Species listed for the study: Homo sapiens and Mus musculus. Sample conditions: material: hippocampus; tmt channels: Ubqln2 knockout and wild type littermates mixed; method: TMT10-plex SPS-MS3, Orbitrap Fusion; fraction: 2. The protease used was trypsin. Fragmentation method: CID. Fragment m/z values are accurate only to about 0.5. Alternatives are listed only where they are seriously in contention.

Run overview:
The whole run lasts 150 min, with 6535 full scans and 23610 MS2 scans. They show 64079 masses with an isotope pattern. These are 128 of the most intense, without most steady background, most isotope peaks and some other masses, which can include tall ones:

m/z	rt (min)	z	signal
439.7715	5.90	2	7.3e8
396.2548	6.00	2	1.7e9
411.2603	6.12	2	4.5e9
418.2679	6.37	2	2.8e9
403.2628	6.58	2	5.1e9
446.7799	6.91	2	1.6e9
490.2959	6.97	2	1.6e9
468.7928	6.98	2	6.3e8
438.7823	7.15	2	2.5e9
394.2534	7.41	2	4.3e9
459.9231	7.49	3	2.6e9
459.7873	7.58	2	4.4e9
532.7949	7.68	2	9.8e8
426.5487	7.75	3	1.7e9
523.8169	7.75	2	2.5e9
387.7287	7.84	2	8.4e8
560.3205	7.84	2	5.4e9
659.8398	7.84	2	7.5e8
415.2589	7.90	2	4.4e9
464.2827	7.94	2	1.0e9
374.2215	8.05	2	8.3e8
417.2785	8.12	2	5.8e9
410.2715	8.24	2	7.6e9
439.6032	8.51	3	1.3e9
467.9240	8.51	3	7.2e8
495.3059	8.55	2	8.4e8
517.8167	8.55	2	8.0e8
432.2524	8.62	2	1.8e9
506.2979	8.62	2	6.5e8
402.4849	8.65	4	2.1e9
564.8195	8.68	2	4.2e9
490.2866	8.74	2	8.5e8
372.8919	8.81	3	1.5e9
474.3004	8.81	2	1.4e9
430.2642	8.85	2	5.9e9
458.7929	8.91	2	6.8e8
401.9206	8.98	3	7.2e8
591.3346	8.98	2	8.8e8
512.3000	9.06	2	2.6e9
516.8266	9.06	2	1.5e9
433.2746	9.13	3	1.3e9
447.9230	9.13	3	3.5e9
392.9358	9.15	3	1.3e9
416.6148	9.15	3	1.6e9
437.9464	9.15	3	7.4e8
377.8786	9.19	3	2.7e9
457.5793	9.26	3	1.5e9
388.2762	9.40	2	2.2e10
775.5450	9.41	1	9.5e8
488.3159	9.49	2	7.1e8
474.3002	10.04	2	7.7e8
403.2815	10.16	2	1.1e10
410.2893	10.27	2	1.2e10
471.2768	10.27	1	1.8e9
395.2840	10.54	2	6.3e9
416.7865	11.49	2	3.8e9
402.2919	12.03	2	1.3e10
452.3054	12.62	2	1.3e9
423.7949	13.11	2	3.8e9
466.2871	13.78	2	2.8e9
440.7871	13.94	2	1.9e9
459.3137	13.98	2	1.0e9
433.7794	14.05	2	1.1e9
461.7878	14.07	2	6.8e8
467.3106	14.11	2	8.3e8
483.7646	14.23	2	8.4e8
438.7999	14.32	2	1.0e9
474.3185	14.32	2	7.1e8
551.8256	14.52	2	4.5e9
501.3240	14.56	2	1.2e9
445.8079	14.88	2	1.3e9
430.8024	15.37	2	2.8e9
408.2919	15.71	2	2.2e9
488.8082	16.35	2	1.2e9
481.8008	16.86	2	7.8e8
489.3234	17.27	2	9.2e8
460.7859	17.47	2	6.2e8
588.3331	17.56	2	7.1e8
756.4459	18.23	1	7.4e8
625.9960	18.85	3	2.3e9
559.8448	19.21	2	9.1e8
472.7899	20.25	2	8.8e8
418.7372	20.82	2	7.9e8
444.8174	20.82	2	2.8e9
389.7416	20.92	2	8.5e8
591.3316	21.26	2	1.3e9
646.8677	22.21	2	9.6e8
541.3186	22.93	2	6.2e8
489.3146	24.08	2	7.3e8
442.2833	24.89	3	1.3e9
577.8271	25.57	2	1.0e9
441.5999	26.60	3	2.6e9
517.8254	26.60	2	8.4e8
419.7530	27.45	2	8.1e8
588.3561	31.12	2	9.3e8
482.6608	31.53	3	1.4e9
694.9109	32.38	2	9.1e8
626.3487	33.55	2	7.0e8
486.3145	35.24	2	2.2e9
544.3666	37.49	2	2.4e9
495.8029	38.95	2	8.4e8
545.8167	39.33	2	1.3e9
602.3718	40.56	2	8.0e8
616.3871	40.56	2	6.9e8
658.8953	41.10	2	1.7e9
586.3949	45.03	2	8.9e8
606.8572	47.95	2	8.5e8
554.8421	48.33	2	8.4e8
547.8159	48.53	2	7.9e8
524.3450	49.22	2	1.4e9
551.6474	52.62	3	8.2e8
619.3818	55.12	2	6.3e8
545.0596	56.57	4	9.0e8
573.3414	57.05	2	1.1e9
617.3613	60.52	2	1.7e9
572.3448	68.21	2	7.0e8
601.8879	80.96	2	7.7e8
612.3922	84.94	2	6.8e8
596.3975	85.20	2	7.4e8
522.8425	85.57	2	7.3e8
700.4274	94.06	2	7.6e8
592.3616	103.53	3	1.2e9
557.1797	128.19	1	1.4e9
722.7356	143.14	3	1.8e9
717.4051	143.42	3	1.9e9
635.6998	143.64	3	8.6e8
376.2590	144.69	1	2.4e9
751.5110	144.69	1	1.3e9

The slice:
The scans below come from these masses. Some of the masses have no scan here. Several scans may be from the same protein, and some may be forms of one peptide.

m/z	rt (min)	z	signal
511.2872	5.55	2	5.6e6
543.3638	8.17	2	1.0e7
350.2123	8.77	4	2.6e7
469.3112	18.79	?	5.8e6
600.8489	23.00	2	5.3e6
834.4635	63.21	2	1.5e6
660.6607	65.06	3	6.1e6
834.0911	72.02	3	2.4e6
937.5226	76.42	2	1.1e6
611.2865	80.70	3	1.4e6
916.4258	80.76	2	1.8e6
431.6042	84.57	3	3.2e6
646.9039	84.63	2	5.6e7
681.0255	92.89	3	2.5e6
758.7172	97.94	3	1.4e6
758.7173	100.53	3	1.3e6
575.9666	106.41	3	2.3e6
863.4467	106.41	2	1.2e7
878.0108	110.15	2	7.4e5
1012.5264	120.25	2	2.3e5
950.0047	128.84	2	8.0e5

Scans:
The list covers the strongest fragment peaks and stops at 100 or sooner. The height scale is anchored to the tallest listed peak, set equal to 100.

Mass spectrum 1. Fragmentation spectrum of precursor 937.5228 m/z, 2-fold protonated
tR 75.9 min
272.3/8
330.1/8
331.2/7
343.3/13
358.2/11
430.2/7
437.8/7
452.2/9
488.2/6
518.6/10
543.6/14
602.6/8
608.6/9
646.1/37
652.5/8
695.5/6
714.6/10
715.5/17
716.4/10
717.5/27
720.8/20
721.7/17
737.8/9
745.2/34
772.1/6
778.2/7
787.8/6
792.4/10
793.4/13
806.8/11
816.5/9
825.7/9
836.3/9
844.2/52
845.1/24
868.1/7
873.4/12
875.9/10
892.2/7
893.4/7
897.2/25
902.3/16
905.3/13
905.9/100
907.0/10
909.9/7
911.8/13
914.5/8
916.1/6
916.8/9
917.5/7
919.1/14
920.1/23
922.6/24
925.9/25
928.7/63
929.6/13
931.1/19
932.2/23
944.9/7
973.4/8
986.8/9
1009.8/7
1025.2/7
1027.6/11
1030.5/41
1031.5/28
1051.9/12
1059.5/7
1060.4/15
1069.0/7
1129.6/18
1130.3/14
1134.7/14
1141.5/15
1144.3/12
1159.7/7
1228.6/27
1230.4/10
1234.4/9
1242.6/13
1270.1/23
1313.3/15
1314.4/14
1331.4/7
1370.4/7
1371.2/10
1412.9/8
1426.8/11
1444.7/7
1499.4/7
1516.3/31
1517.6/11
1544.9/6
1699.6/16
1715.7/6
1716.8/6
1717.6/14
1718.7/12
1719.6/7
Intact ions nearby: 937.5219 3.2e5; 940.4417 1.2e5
Peptide: [TMT6plex]-QC[Carbamidomethyl]QVVVSEATIVGVR (99%)
Peak labels:
430.2	y4
715.5	y7
1030.5	y10
1129.6	y11
1228.6	y12
646.1	b3
745.2	b4
1159.7	b8
1230.4	b9
1331.4	b10
1444.7	b11
1699.6	b14
914.5	y9-NH3
1141.5	b8-H2O
330.1	a1
358.2	b1 or y7^2
844.2	y8 or b5
928.7	parent-H2O^2
716.4	y7 iso1
1031.5	y10 iso1

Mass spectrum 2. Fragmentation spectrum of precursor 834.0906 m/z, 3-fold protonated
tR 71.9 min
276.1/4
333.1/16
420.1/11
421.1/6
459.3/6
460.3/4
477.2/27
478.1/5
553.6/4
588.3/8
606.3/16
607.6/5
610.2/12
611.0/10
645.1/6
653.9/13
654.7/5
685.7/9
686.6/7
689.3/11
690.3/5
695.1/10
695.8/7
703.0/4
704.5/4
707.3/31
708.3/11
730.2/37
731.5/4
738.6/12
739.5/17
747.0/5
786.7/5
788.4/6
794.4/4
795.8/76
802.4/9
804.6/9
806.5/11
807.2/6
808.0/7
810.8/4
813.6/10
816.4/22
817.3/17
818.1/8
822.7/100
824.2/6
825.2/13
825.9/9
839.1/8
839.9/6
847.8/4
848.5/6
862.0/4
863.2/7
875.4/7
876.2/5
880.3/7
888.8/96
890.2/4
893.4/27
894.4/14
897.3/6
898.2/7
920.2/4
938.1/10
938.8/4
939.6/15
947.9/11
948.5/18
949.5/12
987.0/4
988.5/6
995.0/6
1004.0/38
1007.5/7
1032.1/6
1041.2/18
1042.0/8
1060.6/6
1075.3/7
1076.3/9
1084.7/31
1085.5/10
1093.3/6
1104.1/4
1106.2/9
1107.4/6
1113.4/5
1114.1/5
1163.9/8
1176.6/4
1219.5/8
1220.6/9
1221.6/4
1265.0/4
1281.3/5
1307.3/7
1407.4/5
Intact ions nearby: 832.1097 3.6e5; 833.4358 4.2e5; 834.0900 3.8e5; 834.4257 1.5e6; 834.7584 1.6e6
Peptide: [TMT6plex]-TISSSSADQLSTSLSVTEGSGTR (99%)
Peak labels:
276.1	y2
333.1	y3
420.1	y4
477.2	y5
606.3	y6
707.3	y7
806.5	y8
893.4	y9
653.9	b11^2
704.5	b12^2
804.6	b14^2
947.9	b17^2
1041.2	b19^2
1084.7	b20^2
459.3	y5-H2O
788.4	y8-H2O
875.4	y9-H2O
988.5	y10-H2O
1004.0	b18-H2O^2
478.1	y5 iso1
708.3	y7 iso1
894.4	y9 iso1

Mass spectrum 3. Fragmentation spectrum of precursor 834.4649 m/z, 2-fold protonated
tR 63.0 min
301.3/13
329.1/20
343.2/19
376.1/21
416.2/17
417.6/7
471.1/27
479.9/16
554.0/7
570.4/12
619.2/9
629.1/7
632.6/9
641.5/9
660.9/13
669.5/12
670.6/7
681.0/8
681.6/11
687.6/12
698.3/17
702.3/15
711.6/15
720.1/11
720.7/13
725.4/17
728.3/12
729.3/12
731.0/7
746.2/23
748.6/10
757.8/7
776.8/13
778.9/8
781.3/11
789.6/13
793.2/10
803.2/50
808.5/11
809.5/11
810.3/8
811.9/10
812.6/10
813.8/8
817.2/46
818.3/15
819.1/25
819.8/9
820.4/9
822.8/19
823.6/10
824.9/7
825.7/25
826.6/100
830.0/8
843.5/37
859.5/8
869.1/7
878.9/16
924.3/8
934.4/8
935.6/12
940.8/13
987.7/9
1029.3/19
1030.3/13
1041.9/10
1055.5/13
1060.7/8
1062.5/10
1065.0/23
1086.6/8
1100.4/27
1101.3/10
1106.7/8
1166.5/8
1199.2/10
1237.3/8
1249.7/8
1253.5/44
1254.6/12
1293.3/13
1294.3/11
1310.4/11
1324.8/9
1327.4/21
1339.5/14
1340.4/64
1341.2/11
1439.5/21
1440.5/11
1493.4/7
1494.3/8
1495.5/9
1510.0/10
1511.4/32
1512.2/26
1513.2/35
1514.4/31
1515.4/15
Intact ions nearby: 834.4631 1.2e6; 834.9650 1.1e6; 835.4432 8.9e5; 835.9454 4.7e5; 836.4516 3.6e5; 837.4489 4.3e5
Peptide: [TMT6plex]-VSPTNMQGFTK[TMT6plex] (40%)
Peak labels:
376.1	y1
809.5	y5
329.1	b1
416.2	b2
728.3	b5
859.5	b6
987.7	b7
301.3	a1
825.7	parent-H2O^2

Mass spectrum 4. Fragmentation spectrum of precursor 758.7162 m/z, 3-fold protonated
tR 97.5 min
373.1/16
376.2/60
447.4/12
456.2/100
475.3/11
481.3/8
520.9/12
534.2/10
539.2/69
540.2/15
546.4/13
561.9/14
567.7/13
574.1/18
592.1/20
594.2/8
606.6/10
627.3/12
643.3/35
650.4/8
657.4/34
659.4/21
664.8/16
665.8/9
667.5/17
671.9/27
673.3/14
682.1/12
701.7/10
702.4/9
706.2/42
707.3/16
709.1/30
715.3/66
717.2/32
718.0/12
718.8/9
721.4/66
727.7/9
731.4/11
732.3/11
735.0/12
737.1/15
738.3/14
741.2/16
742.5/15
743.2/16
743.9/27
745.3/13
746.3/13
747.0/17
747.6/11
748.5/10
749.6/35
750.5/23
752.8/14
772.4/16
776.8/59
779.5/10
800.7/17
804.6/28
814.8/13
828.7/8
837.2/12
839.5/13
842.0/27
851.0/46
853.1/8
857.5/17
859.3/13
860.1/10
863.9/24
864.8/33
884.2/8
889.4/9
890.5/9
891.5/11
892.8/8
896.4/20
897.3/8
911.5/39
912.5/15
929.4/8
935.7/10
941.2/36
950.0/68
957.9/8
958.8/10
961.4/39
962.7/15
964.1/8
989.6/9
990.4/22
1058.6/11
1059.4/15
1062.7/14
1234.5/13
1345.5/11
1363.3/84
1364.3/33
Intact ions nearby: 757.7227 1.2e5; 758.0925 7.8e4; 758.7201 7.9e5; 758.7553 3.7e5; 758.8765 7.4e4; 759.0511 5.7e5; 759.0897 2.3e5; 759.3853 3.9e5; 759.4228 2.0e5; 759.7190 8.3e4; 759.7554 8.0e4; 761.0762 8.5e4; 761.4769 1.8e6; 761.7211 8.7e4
Peptide: [TMT6plex]-TC[Carbamidomethyl]LLN[Deamidated]ETGDEPFQYK[TMT6plex] (95%)
Peak labels:
376.2	y1
539.2	y2
911.5	y5
456.2	y5^2
520.9	y6^2
657.4	y9^2
779.5	y11^2
892.8	y13^2
717.2	b4
961.4	b6
1234.5	b9
804.6	b12^2
950.0	b14^2
650.4	y3-NH3
752.8	parent-H2O^3
540.2	y2 iso1
912.5	y5 iso1

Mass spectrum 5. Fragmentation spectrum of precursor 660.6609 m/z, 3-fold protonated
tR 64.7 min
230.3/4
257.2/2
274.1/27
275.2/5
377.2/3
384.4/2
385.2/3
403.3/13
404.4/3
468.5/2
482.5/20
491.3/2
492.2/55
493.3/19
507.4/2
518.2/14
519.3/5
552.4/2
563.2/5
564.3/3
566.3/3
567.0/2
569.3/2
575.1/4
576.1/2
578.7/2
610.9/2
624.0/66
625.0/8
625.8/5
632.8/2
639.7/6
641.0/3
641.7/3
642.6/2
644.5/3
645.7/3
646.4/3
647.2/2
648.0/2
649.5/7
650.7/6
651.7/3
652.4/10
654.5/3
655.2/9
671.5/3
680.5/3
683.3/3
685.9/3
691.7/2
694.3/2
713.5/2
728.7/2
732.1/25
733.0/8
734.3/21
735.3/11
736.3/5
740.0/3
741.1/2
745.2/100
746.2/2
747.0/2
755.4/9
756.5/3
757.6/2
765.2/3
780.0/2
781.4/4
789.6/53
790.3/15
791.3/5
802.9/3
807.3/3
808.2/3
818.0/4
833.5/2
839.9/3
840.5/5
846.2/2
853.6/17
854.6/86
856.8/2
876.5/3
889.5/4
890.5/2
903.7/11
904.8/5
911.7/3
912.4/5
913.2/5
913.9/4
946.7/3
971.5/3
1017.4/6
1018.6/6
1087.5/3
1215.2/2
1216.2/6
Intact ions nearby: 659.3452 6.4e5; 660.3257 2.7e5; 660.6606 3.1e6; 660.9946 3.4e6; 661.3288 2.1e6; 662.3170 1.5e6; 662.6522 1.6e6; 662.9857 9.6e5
Peptide: [TMT6plex]-FDAPFRPADTDDEVR (99%)
Peak labels:
274.1	y2
403.3	y3
518.2	y4
734.3	y6
1017.4	y9
745.2	y13^2
377.2	b1
492.2	b2
563.2	b3
482.5	b6^2
566.3	b8^2
624.0	b9^2
732.1	b11^2
789.6	b12^2
853.6	b13^2
903.7	b14^2
790.3	b5-NH3
404.4	y3 iso1
493.3	b2 iso1
519.3	y4 iso1
735.3	y6 iso1
791.3	b5-NH3 iso1

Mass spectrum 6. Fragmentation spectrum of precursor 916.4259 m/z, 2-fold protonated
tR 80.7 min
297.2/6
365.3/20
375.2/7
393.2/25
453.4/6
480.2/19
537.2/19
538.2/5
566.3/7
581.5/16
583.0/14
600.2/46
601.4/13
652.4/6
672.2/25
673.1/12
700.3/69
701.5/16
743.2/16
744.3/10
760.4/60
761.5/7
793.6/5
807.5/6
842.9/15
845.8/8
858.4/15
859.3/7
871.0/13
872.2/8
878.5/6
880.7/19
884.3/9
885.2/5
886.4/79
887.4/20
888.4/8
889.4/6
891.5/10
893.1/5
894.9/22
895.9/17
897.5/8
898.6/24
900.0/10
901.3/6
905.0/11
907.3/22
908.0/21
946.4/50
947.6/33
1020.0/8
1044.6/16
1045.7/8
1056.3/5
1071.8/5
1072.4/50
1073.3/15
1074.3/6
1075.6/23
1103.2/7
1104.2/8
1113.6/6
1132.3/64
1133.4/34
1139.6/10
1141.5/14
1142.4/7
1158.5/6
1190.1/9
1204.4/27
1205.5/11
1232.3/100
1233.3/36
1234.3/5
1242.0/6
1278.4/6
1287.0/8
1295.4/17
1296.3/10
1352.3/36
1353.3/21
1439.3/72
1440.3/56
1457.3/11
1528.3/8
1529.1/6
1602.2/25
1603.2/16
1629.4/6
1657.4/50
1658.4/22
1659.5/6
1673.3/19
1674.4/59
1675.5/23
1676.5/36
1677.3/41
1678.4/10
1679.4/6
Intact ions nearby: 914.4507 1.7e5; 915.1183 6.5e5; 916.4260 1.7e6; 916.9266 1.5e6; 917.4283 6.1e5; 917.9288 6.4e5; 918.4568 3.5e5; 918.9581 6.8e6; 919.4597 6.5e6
Peptide: [TMT6plex]-YSGYWWC[Carbamidomethyl]PQAER (99%)
Peak labels:
375.2	y3
600.2	y5
760.4	y6
946.4	y7
1132.3	y8
1295.4	y9
1352.3	y10
1439.3	y11
393.2	b1
480.2	b2
537.2	b3
700.3	b4
886.4	b5
1072.4	b6
1232.3	b7
743.2	y6-NH3
1278.4	y9-NH3
365.3	a1
672.2	a4
858.4	a5
1204.4	a7
907.3	parent-H2O^2
538.2	b3 iso1
601.4	y5 iso1
744.3	y6-NH3 iso1
761.5	y6 iso1
887.4	b5 iso1
1073.3	b6 iso1
1133.4	y8 iso1
1233.3	b7 iso1
1296.3	y9 iso1
1353.3	y10 iso1
1440.3	y11 iso1

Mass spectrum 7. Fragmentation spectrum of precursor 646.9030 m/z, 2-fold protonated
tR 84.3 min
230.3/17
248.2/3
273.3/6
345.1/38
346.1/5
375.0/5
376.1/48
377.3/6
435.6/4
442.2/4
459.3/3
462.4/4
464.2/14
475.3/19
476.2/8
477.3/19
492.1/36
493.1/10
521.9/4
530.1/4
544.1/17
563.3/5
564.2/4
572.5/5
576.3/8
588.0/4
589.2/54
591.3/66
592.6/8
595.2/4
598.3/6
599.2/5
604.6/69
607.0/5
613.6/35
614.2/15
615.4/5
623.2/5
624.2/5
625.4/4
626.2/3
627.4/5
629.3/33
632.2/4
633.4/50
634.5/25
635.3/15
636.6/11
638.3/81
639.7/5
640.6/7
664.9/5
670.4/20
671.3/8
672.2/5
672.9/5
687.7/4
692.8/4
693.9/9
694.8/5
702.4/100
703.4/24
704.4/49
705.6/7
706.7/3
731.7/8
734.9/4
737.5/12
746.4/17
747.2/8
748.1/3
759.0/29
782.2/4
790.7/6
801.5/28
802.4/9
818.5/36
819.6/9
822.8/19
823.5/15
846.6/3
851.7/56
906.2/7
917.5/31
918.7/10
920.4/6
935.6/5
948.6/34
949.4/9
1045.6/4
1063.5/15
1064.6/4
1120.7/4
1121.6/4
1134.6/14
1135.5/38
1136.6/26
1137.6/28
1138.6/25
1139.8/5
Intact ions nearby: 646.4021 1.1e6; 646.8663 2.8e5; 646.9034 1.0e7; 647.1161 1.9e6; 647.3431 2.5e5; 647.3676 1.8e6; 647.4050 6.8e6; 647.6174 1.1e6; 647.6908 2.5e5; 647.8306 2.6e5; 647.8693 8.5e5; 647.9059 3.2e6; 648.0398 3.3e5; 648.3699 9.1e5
Peptide: [TMT6plex]-DFVLNVK[TMT6plex] (99%)
Peak labels:
376.1	y1
475.3	y2
589.2	y3
702.4	y4
801.5	y5
948.6	y6
345.1	b1
492.1	b2
591.3	b3
704.4	b4
818.5	b5
917.5	b6
464.2	a2
563.3	a3
377.3	y1 iso1
476.2	y2 iso1
493.1	b2 iso1
703.4	y4 iso1
705.6	b4 iso1
802.4	y5 iso1
819.6	b5 iso1
918.7	b6 iso1
949.4	y6 iso1

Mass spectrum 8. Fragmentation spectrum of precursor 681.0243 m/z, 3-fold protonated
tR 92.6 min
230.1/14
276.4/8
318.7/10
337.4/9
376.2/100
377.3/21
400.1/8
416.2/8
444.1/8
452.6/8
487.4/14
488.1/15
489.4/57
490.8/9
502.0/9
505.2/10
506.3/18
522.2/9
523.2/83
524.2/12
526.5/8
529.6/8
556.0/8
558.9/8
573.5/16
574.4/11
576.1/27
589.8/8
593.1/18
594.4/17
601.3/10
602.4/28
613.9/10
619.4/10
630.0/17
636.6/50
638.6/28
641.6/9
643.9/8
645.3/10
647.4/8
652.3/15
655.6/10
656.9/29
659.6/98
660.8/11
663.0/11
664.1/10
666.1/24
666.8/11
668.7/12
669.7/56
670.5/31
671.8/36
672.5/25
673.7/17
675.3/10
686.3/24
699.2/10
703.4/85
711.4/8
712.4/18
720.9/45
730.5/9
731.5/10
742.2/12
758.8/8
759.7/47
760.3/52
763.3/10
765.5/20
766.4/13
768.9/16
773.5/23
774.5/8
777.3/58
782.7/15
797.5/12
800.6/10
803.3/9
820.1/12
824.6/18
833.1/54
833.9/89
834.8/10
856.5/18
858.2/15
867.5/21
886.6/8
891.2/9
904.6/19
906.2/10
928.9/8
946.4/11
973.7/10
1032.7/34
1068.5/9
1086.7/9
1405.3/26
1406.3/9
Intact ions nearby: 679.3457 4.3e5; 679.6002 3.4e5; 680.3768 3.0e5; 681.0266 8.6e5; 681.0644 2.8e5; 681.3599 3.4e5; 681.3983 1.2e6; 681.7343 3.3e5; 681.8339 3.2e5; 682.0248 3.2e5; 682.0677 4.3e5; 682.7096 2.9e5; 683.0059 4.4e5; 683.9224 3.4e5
Peptide: [TMT6plex]-LTELSMQDEELM[Oxidation]K[TMT6plex] (99%)
Peak labels:
376.2	y1
523.2	y2
636.6	y3
765.5	y4
686.3	b4
773.5	b5
904.6	b6
452.6	b6^2
1032.7	b7
703.4	b10^2
760.3	b11^2
833.9	b12^2
416.2	a2
505.2	y6^2 or y2-H2O
675.3	parent-H2O^3
377.3	y1 iso1
524.2	y2 iso1
774.5	b5 iso1

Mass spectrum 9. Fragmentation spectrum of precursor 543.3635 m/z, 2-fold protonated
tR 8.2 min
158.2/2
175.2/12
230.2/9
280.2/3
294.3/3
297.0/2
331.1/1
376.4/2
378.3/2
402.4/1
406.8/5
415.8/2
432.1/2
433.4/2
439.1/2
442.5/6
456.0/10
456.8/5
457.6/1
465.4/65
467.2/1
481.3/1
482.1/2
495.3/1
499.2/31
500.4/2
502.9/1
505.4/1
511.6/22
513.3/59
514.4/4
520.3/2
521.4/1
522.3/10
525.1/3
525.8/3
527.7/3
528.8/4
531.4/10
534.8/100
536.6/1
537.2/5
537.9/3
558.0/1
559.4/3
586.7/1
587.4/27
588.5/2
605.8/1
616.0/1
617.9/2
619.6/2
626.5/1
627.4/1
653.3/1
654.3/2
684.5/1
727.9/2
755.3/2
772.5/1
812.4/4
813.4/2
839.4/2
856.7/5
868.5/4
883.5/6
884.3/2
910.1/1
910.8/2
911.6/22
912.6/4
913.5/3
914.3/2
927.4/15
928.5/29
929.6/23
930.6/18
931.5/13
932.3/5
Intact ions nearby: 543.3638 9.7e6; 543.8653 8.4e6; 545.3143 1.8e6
Peptide: not identified

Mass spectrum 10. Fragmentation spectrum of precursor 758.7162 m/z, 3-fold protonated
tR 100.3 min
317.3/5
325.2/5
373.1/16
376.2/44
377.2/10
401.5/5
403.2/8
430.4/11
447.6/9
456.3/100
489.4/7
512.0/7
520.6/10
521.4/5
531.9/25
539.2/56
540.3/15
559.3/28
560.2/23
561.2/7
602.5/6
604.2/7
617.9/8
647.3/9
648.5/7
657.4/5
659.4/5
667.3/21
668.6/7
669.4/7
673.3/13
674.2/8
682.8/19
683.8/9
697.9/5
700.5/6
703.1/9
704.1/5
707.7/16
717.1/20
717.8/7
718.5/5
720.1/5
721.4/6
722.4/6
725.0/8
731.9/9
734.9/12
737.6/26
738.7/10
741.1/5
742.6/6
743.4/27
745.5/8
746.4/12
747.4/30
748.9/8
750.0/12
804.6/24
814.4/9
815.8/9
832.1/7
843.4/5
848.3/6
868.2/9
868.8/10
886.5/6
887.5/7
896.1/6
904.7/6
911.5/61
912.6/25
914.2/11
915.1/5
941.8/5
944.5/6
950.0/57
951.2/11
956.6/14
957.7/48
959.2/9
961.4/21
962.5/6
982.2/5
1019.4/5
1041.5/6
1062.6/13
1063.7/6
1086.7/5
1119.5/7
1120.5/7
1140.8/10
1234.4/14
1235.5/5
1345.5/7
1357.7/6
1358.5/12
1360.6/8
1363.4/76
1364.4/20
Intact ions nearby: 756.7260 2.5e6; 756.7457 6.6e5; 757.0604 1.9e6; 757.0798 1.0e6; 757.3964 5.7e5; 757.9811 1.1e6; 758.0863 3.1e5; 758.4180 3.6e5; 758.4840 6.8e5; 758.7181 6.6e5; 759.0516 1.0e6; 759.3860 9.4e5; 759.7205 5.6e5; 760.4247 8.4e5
The same precursor as scan 4, but 3 min later. Recurring here: scan 4's b9, b12^2, b14^2, y1, y2, y5, y5^2 and y9^2.
Peptide: [TMT6plex]-TC[Carbamidomethyl]LLN[Deamidated]ETGDEPFQYK[TMT6plex] (95%)
Peak labels:
376.2	y1
539.2	y2
667.3	y3
814.4	y4
911.5	y5
456.3	y5^2
657.4	y9^2
604.2	b3
961.4	b6
1062.6	b7
531.9	b7^2
1119.5	b8
1234.4	b9
617.9	b9^2
1363.4	b10
804.6	b12^2
868.8	b13^2
950.0	b14^2
673.3	b10-H2O^2
377.2	y1 iso1
540.3	y2 iso1
912.6	y5 iso1
962.5	b6 iso1
1063.7	b7 iso1
1235.5	b9 iso1
1364.4	b10 iso1

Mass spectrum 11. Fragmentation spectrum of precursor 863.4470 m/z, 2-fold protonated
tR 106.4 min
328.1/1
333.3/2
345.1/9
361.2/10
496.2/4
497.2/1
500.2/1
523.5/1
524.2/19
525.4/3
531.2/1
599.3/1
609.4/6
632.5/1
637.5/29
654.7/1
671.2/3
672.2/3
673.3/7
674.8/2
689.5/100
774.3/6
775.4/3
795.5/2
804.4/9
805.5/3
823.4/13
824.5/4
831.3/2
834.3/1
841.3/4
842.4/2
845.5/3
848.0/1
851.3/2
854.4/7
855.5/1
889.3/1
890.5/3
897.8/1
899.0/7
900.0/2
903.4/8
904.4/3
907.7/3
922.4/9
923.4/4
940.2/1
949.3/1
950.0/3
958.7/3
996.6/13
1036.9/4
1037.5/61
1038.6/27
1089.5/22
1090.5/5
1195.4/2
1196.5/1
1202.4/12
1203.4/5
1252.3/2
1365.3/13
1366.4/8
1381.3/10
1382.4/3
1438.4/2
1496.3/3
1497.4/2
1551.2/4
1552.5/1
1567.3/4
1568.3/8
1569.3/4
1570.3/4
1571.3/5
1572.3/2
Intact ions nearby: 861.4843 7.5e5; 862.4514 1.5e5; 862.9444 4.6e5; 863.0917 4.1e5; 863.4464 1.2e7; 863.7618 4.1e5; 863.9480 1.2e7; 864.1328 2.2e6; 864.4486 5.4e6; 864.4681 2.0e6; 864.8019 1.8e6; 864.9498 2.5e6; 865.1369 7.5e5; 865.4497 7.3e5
Peptide: [TMT6plex]-MYIWVDGTGEGLR (99%)
Peak labels:
345.1	y3
689.5	y7
804.4	y8
903.4	y9
1089.5	y10
1202.4	y11
361.2	b1
524.2	b2
823.4	b4
922.4	b5
1037.5	b6
671.2	y7-H2O
333.3	a1
496.2	a2
609.4	a3
854.4	parent-H2O^2
525.4	b2 iso1
805.5	y8 iso1
824.5	b4 iso1
923.4	b5 iso1
1038.6	b6 iso1
1090.5	y10 iso1
1203.4	y11 iso1

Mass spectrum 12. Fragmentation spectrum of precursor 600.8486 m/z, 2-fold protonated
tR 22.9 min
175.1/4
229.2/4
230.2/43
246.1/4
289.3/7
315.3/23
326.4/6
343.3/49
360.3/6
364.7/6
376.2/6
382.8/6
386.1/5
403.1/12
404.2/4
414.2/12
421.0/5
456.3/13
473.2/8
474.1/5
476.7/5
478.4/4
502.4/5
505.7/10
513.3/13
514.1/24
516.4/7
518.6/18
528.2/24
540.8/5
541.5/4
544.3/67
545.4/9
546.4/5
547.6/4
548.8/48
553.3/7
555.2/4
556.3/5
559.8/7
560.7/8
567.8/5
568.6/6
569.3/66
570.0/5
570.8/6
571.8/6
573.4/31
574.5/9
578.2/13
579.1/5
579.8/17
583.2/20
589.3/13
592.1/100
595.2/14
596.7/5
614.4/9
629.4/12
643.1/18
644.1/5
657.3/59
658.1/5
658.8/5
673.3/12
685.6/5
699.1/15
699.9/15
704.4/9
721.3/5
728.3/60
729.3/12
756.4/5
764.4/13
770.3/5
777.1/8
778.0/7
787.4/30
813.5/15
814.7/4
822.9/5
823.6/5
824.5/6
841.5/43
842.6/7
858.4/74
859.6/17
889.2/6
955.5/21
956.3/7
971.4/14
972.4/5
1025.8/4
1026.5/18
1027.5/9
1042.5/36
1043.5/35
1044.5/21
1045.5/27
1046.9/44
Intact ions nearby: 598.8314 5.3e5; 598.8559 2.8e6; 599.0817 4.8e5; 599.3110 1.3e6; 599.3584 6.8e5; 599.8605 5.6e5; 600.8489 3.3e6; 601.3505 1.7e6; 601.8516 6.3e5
Peptide: [TMT6plex]-IANEAINAR (99%)
Peak labels:
175.1	y1
246.1	y2
360.3	y3
473.2	y4
544.3	y5
673.3	y6
787.4	y7
858.4	y8
343.3	b1
414.2	b2
528.2	b3
657.3	b4
728.3	b5
841.5	b6
955.5	b7
1026.5	b8
770.3	y7-NH3
824.5	b6-NH3
315.3	a1
629.4	a4
592.1	parent-H2O^2
545.4	y5 iso1
658.1	b4 iso1
729.3	b5 iso1
842.6	b6 iso1
859.6	y8 iso1
956.3	b7 iso1
1027.5	b8 iso1

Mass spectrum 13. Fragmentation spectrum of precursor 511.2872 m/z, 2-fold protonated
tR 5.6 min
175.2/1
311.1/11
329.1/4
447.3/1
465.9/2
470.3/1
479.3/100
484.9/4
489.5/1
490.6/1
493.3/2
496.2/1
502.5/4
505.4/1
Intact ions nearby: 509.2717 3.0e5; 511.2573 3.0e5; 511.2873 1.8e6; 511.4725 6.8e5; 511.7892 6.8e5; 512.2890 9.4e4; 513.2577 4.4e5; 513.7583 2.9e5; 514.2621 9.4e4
Peptide: [TMT6plex]-QAAM[Oxidation]TVR (60%)
Peak labels:
502.5	parent-H2O^2

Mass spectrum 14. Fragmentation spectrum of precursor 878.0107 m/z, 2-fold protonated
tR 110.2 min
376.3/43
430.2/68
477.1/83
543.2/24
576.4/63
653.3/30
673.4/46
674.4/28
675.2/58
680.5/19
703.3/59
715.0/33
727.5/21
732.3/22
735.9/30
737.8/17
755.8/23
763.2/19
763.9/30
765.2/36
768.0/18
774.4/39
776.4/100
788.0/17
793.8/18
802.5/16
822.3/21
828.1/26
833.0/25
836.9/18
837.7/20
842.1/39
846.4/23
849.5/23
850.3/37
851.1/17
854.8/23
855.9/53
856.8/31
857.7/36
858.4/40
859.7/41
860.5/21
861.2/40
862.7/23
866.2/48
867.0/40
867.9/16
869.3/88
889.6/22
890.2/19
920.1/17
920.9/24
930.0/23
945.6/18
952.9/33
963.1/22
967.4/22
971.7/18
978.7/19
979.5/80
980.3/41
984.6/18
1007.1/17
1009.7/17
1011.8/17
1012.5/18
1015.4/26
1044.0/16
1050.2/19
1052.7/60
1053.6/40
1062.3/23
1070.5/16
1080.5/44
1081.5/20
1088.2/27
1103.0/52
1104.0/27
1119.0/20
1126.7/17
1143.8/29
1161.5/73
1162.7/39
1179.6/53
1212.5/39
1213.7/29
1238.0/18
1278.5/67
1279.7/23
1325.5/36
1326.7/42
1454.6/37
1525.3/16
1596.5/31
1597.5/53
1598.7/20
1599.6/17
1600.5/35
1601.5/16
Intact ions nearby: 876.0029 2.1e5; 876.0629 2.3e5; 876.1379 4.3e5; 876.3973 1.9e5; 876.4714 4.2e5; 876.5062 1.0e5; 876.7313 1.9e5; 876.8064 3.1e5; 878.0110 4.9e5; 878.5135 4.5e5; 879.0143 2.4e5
Peptide: [TMT6plex]-AELC[Carbamidomethyl]YLTVVTK[TMT6plex] (99%)
Peak labels:
376.3	y1
477.1	y2
576.4	y3
776.4	y5
889.6	y6
1052.7	y7
1212.5	y8
1325.5	y9
1454.6	y10
430.2	b2
543.2	b3
703.3	b4
979.5	b6
1080.5	b7
1179.6	b8
1278.5	b9
1161.5	b8-H2O
869.3	parent-H2O^2
980.3	b6 iso1
1053.6	y7 iso1
1081.5	b7 iso1
1213.7	y8 iso1
1279.7	b9 iso1

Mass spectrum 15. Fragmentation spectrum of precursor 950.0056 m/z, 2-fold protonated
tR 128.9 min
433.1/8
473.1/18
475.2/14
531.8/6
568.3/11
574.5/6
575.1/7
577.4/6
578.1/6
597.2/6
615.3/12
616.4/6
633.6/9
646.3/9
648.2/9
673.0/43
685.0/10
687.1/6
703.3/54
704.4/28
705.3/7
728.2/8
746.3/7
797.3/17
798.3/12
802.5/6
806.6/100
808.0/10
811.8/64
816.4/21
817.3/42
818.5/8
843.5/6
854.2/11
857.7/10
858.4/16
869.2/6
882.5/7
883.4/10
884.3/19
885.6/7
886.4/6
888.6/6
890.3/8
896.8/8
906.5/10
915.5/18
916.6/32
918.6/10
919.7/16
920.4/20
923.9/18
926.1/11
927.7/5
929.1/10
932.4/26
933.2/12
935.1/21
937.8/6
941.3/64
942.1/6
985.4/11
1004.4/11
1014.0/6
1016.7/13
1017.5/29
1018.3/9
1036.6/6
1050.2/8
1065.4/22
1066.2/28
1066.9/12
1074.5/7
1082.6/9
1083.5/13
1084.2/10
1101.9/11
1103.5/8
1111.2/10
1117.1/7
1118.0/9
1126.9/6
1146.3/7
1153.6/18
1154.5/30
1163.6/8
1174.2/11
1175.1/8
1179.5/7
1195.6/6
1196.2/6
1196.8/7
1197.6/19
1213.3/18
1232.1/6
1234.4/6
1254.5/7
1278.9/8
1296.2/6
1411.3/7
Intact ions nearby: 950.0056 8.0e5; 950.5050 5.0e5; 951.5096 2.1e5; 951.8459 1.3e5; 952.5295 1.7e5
Peptide: [Acetyl]-MDWGTLHTVIGGVNK[TMT6plex] (99%)
Peak labels:
646.3	y4
703.3	y5
816.4	y6
915.5	y7
1016.7	y8
1153.6	y9
577.4	y9^2
475.2	b3
746.3	b6
883.4	b7
1083.5	b9
728.2	b6-H2O
1065.4	b9-H2O
941.3	parent-H2O^2
704.4	y5 iso1

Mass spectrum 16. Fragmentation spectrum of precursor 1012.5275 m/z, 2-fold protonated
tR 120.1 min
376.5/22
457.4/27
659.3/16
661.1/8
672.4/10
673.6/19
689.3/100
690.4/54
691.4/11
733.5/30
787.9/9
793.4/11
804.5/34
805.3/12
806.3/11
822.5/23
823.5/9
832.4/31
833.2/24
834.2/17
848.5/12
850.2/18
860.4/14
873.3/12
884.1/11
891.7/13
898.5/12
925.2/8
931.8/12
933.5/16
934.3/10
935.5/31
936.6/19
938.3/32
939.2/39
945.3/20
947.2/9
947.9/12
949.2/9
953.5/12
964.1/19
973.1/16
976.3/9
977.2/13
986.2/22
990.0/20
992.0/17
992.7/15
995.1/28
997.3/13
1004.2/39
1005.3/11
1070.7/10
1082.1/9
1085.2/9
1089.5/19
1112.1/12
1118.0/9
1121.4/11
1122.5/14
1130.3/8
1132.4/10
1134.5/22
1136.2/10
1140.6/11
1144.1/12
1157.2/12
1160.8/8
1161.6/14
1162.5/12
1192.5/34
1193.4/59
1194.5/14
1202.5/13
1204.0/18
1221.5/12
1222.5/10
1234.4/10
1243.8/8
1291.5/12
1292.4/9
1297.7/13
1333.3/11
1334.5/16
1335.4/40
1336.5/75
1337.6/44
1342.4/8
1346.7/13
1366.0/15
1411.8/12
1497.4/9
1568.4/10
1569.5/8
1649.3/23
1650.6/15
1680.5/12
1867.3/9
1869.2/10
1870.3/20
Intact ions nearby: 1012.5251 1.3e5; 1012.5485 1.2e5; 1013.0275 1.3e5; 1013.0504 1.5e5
Compared with scan 11, the neutral mass is about 298.16 Da heavier. Shared peaks include that scan's y7, y8, y10 and y11. Moved by the same mass: that scan's b1 to 659.3 (b4 here), b2 to 822.5 (b5 here), b4 to 1121.4 (b7 here), b6 to 1335.4 (b9 here).
Peptide: [TMT6plex]-VQAMYIWVDGTGEGLR (99%)
Peak labels:
689.3	y7
804.5	y8
1089.5	y10
1202.5	y11
848.5	y15^2
457.4	b2
659.3	b4
822.5	b5
935.5	b6
1121.4	b7
1335.4	b9
672.4	y7-NH3
690.4	y7 iso1
823.5	b5 iso1
936.6	b6 iso1

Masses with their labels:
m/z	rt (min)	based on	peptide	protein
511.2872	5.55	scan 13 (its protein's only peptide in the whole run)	[TMT6plex]-QAAM[Oxidation]TVR (uncertain)	Arhgef9, if the peptide is right (rests on one peptide)
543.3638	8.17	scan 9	not assigned	-
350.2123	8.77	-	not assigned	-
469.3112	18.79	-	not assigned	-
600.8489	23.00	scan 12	[TMT6plex]-IANEAINAR	Scrn1
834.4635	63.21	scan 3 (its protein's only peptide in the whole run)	[TMT6plex]-VSPTNMQGFTK[TMT6plex] (only a guess)	Hdac3, if the peptide is right (rests on one peptide)
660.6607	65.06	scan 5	[TMT6plex]-FDAPFRPADTDDEVR	Grm2
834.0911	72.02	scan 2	[TMT6plex]-TISSSSADQLSTSLSVTEGSGTR	Limch1
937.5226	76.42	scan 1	[TMT6plex]-QC[Carbamidomethyl]QVVVSEATIVGVR	Bcr
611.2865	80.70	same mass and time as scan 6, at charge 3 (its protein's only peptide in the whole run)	[TMT6plex]-YSGYWWC[Carbamidomethyl]PQAER	Dpp8 (rests on one peptide)
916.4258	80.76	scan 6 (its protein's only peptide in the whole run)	[TMT6plex]-YSGYWWC[Carbamidomethyl]PQAER	Dpp8 (rests on one peptide)
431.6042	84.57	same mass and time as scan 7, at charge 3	[TMT6plex]-DFVLNVK[TMT6plex]	Grm2
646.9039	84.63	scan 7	[TMT6plex]-DFVLNVK[TMT6plex]	Grm2
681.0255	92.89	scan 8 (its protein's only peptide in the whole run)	[TMT6plex]-LTELSMQDEELM[Oxidation]K[TMT6plex]	Timm10 (rests on one peptide)
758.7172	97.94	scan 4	[TMT6plex]-TC[Carbamidomethyl]LLN[Deamidated]ETGDEPFQYK[TMT6plex]	Glul
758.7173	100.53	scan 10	[TMT6plex]-TC[Carbamidomethyl]LLN[Deamidated]ETGDEPFQYK[TMT6plex]	Glul
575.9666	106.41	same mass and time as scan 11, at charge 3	[TMT6plex]-MYIWVDGTGEGLR	Glul
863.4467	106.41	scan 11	[TMT6plex]-MYIWVDGTGEGLR	Glul
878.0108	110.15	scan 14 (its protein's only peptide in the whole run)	[TMT6plex]-AELC[Carbamidomethyl]YLTVVTK[TMT6plex]	Zhx3 (rests on one peptide)
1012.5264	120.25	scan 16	[TMT6plex]-VQAMYIWVDGTGEGLR	Glul
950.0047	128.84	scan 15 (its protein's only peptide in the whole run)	[Acetyl]-MDWGTLHTVIGGVNK[TMT6plex]	Gjb6 (rests on one peptide)

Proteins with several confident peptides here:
- Scans 4, 10, 11 and 16: 3 peptides of Glutamine synthetase (Glul, P15105). These scans cover residues 26-41 and 358-372 of its 373 residues.
- Scans 5 and 7: 2 peptides of Metabotropic glutamate receptor 2 (Grm2, Q14BI2). These scans cover residues 421-442 of its 872 residues.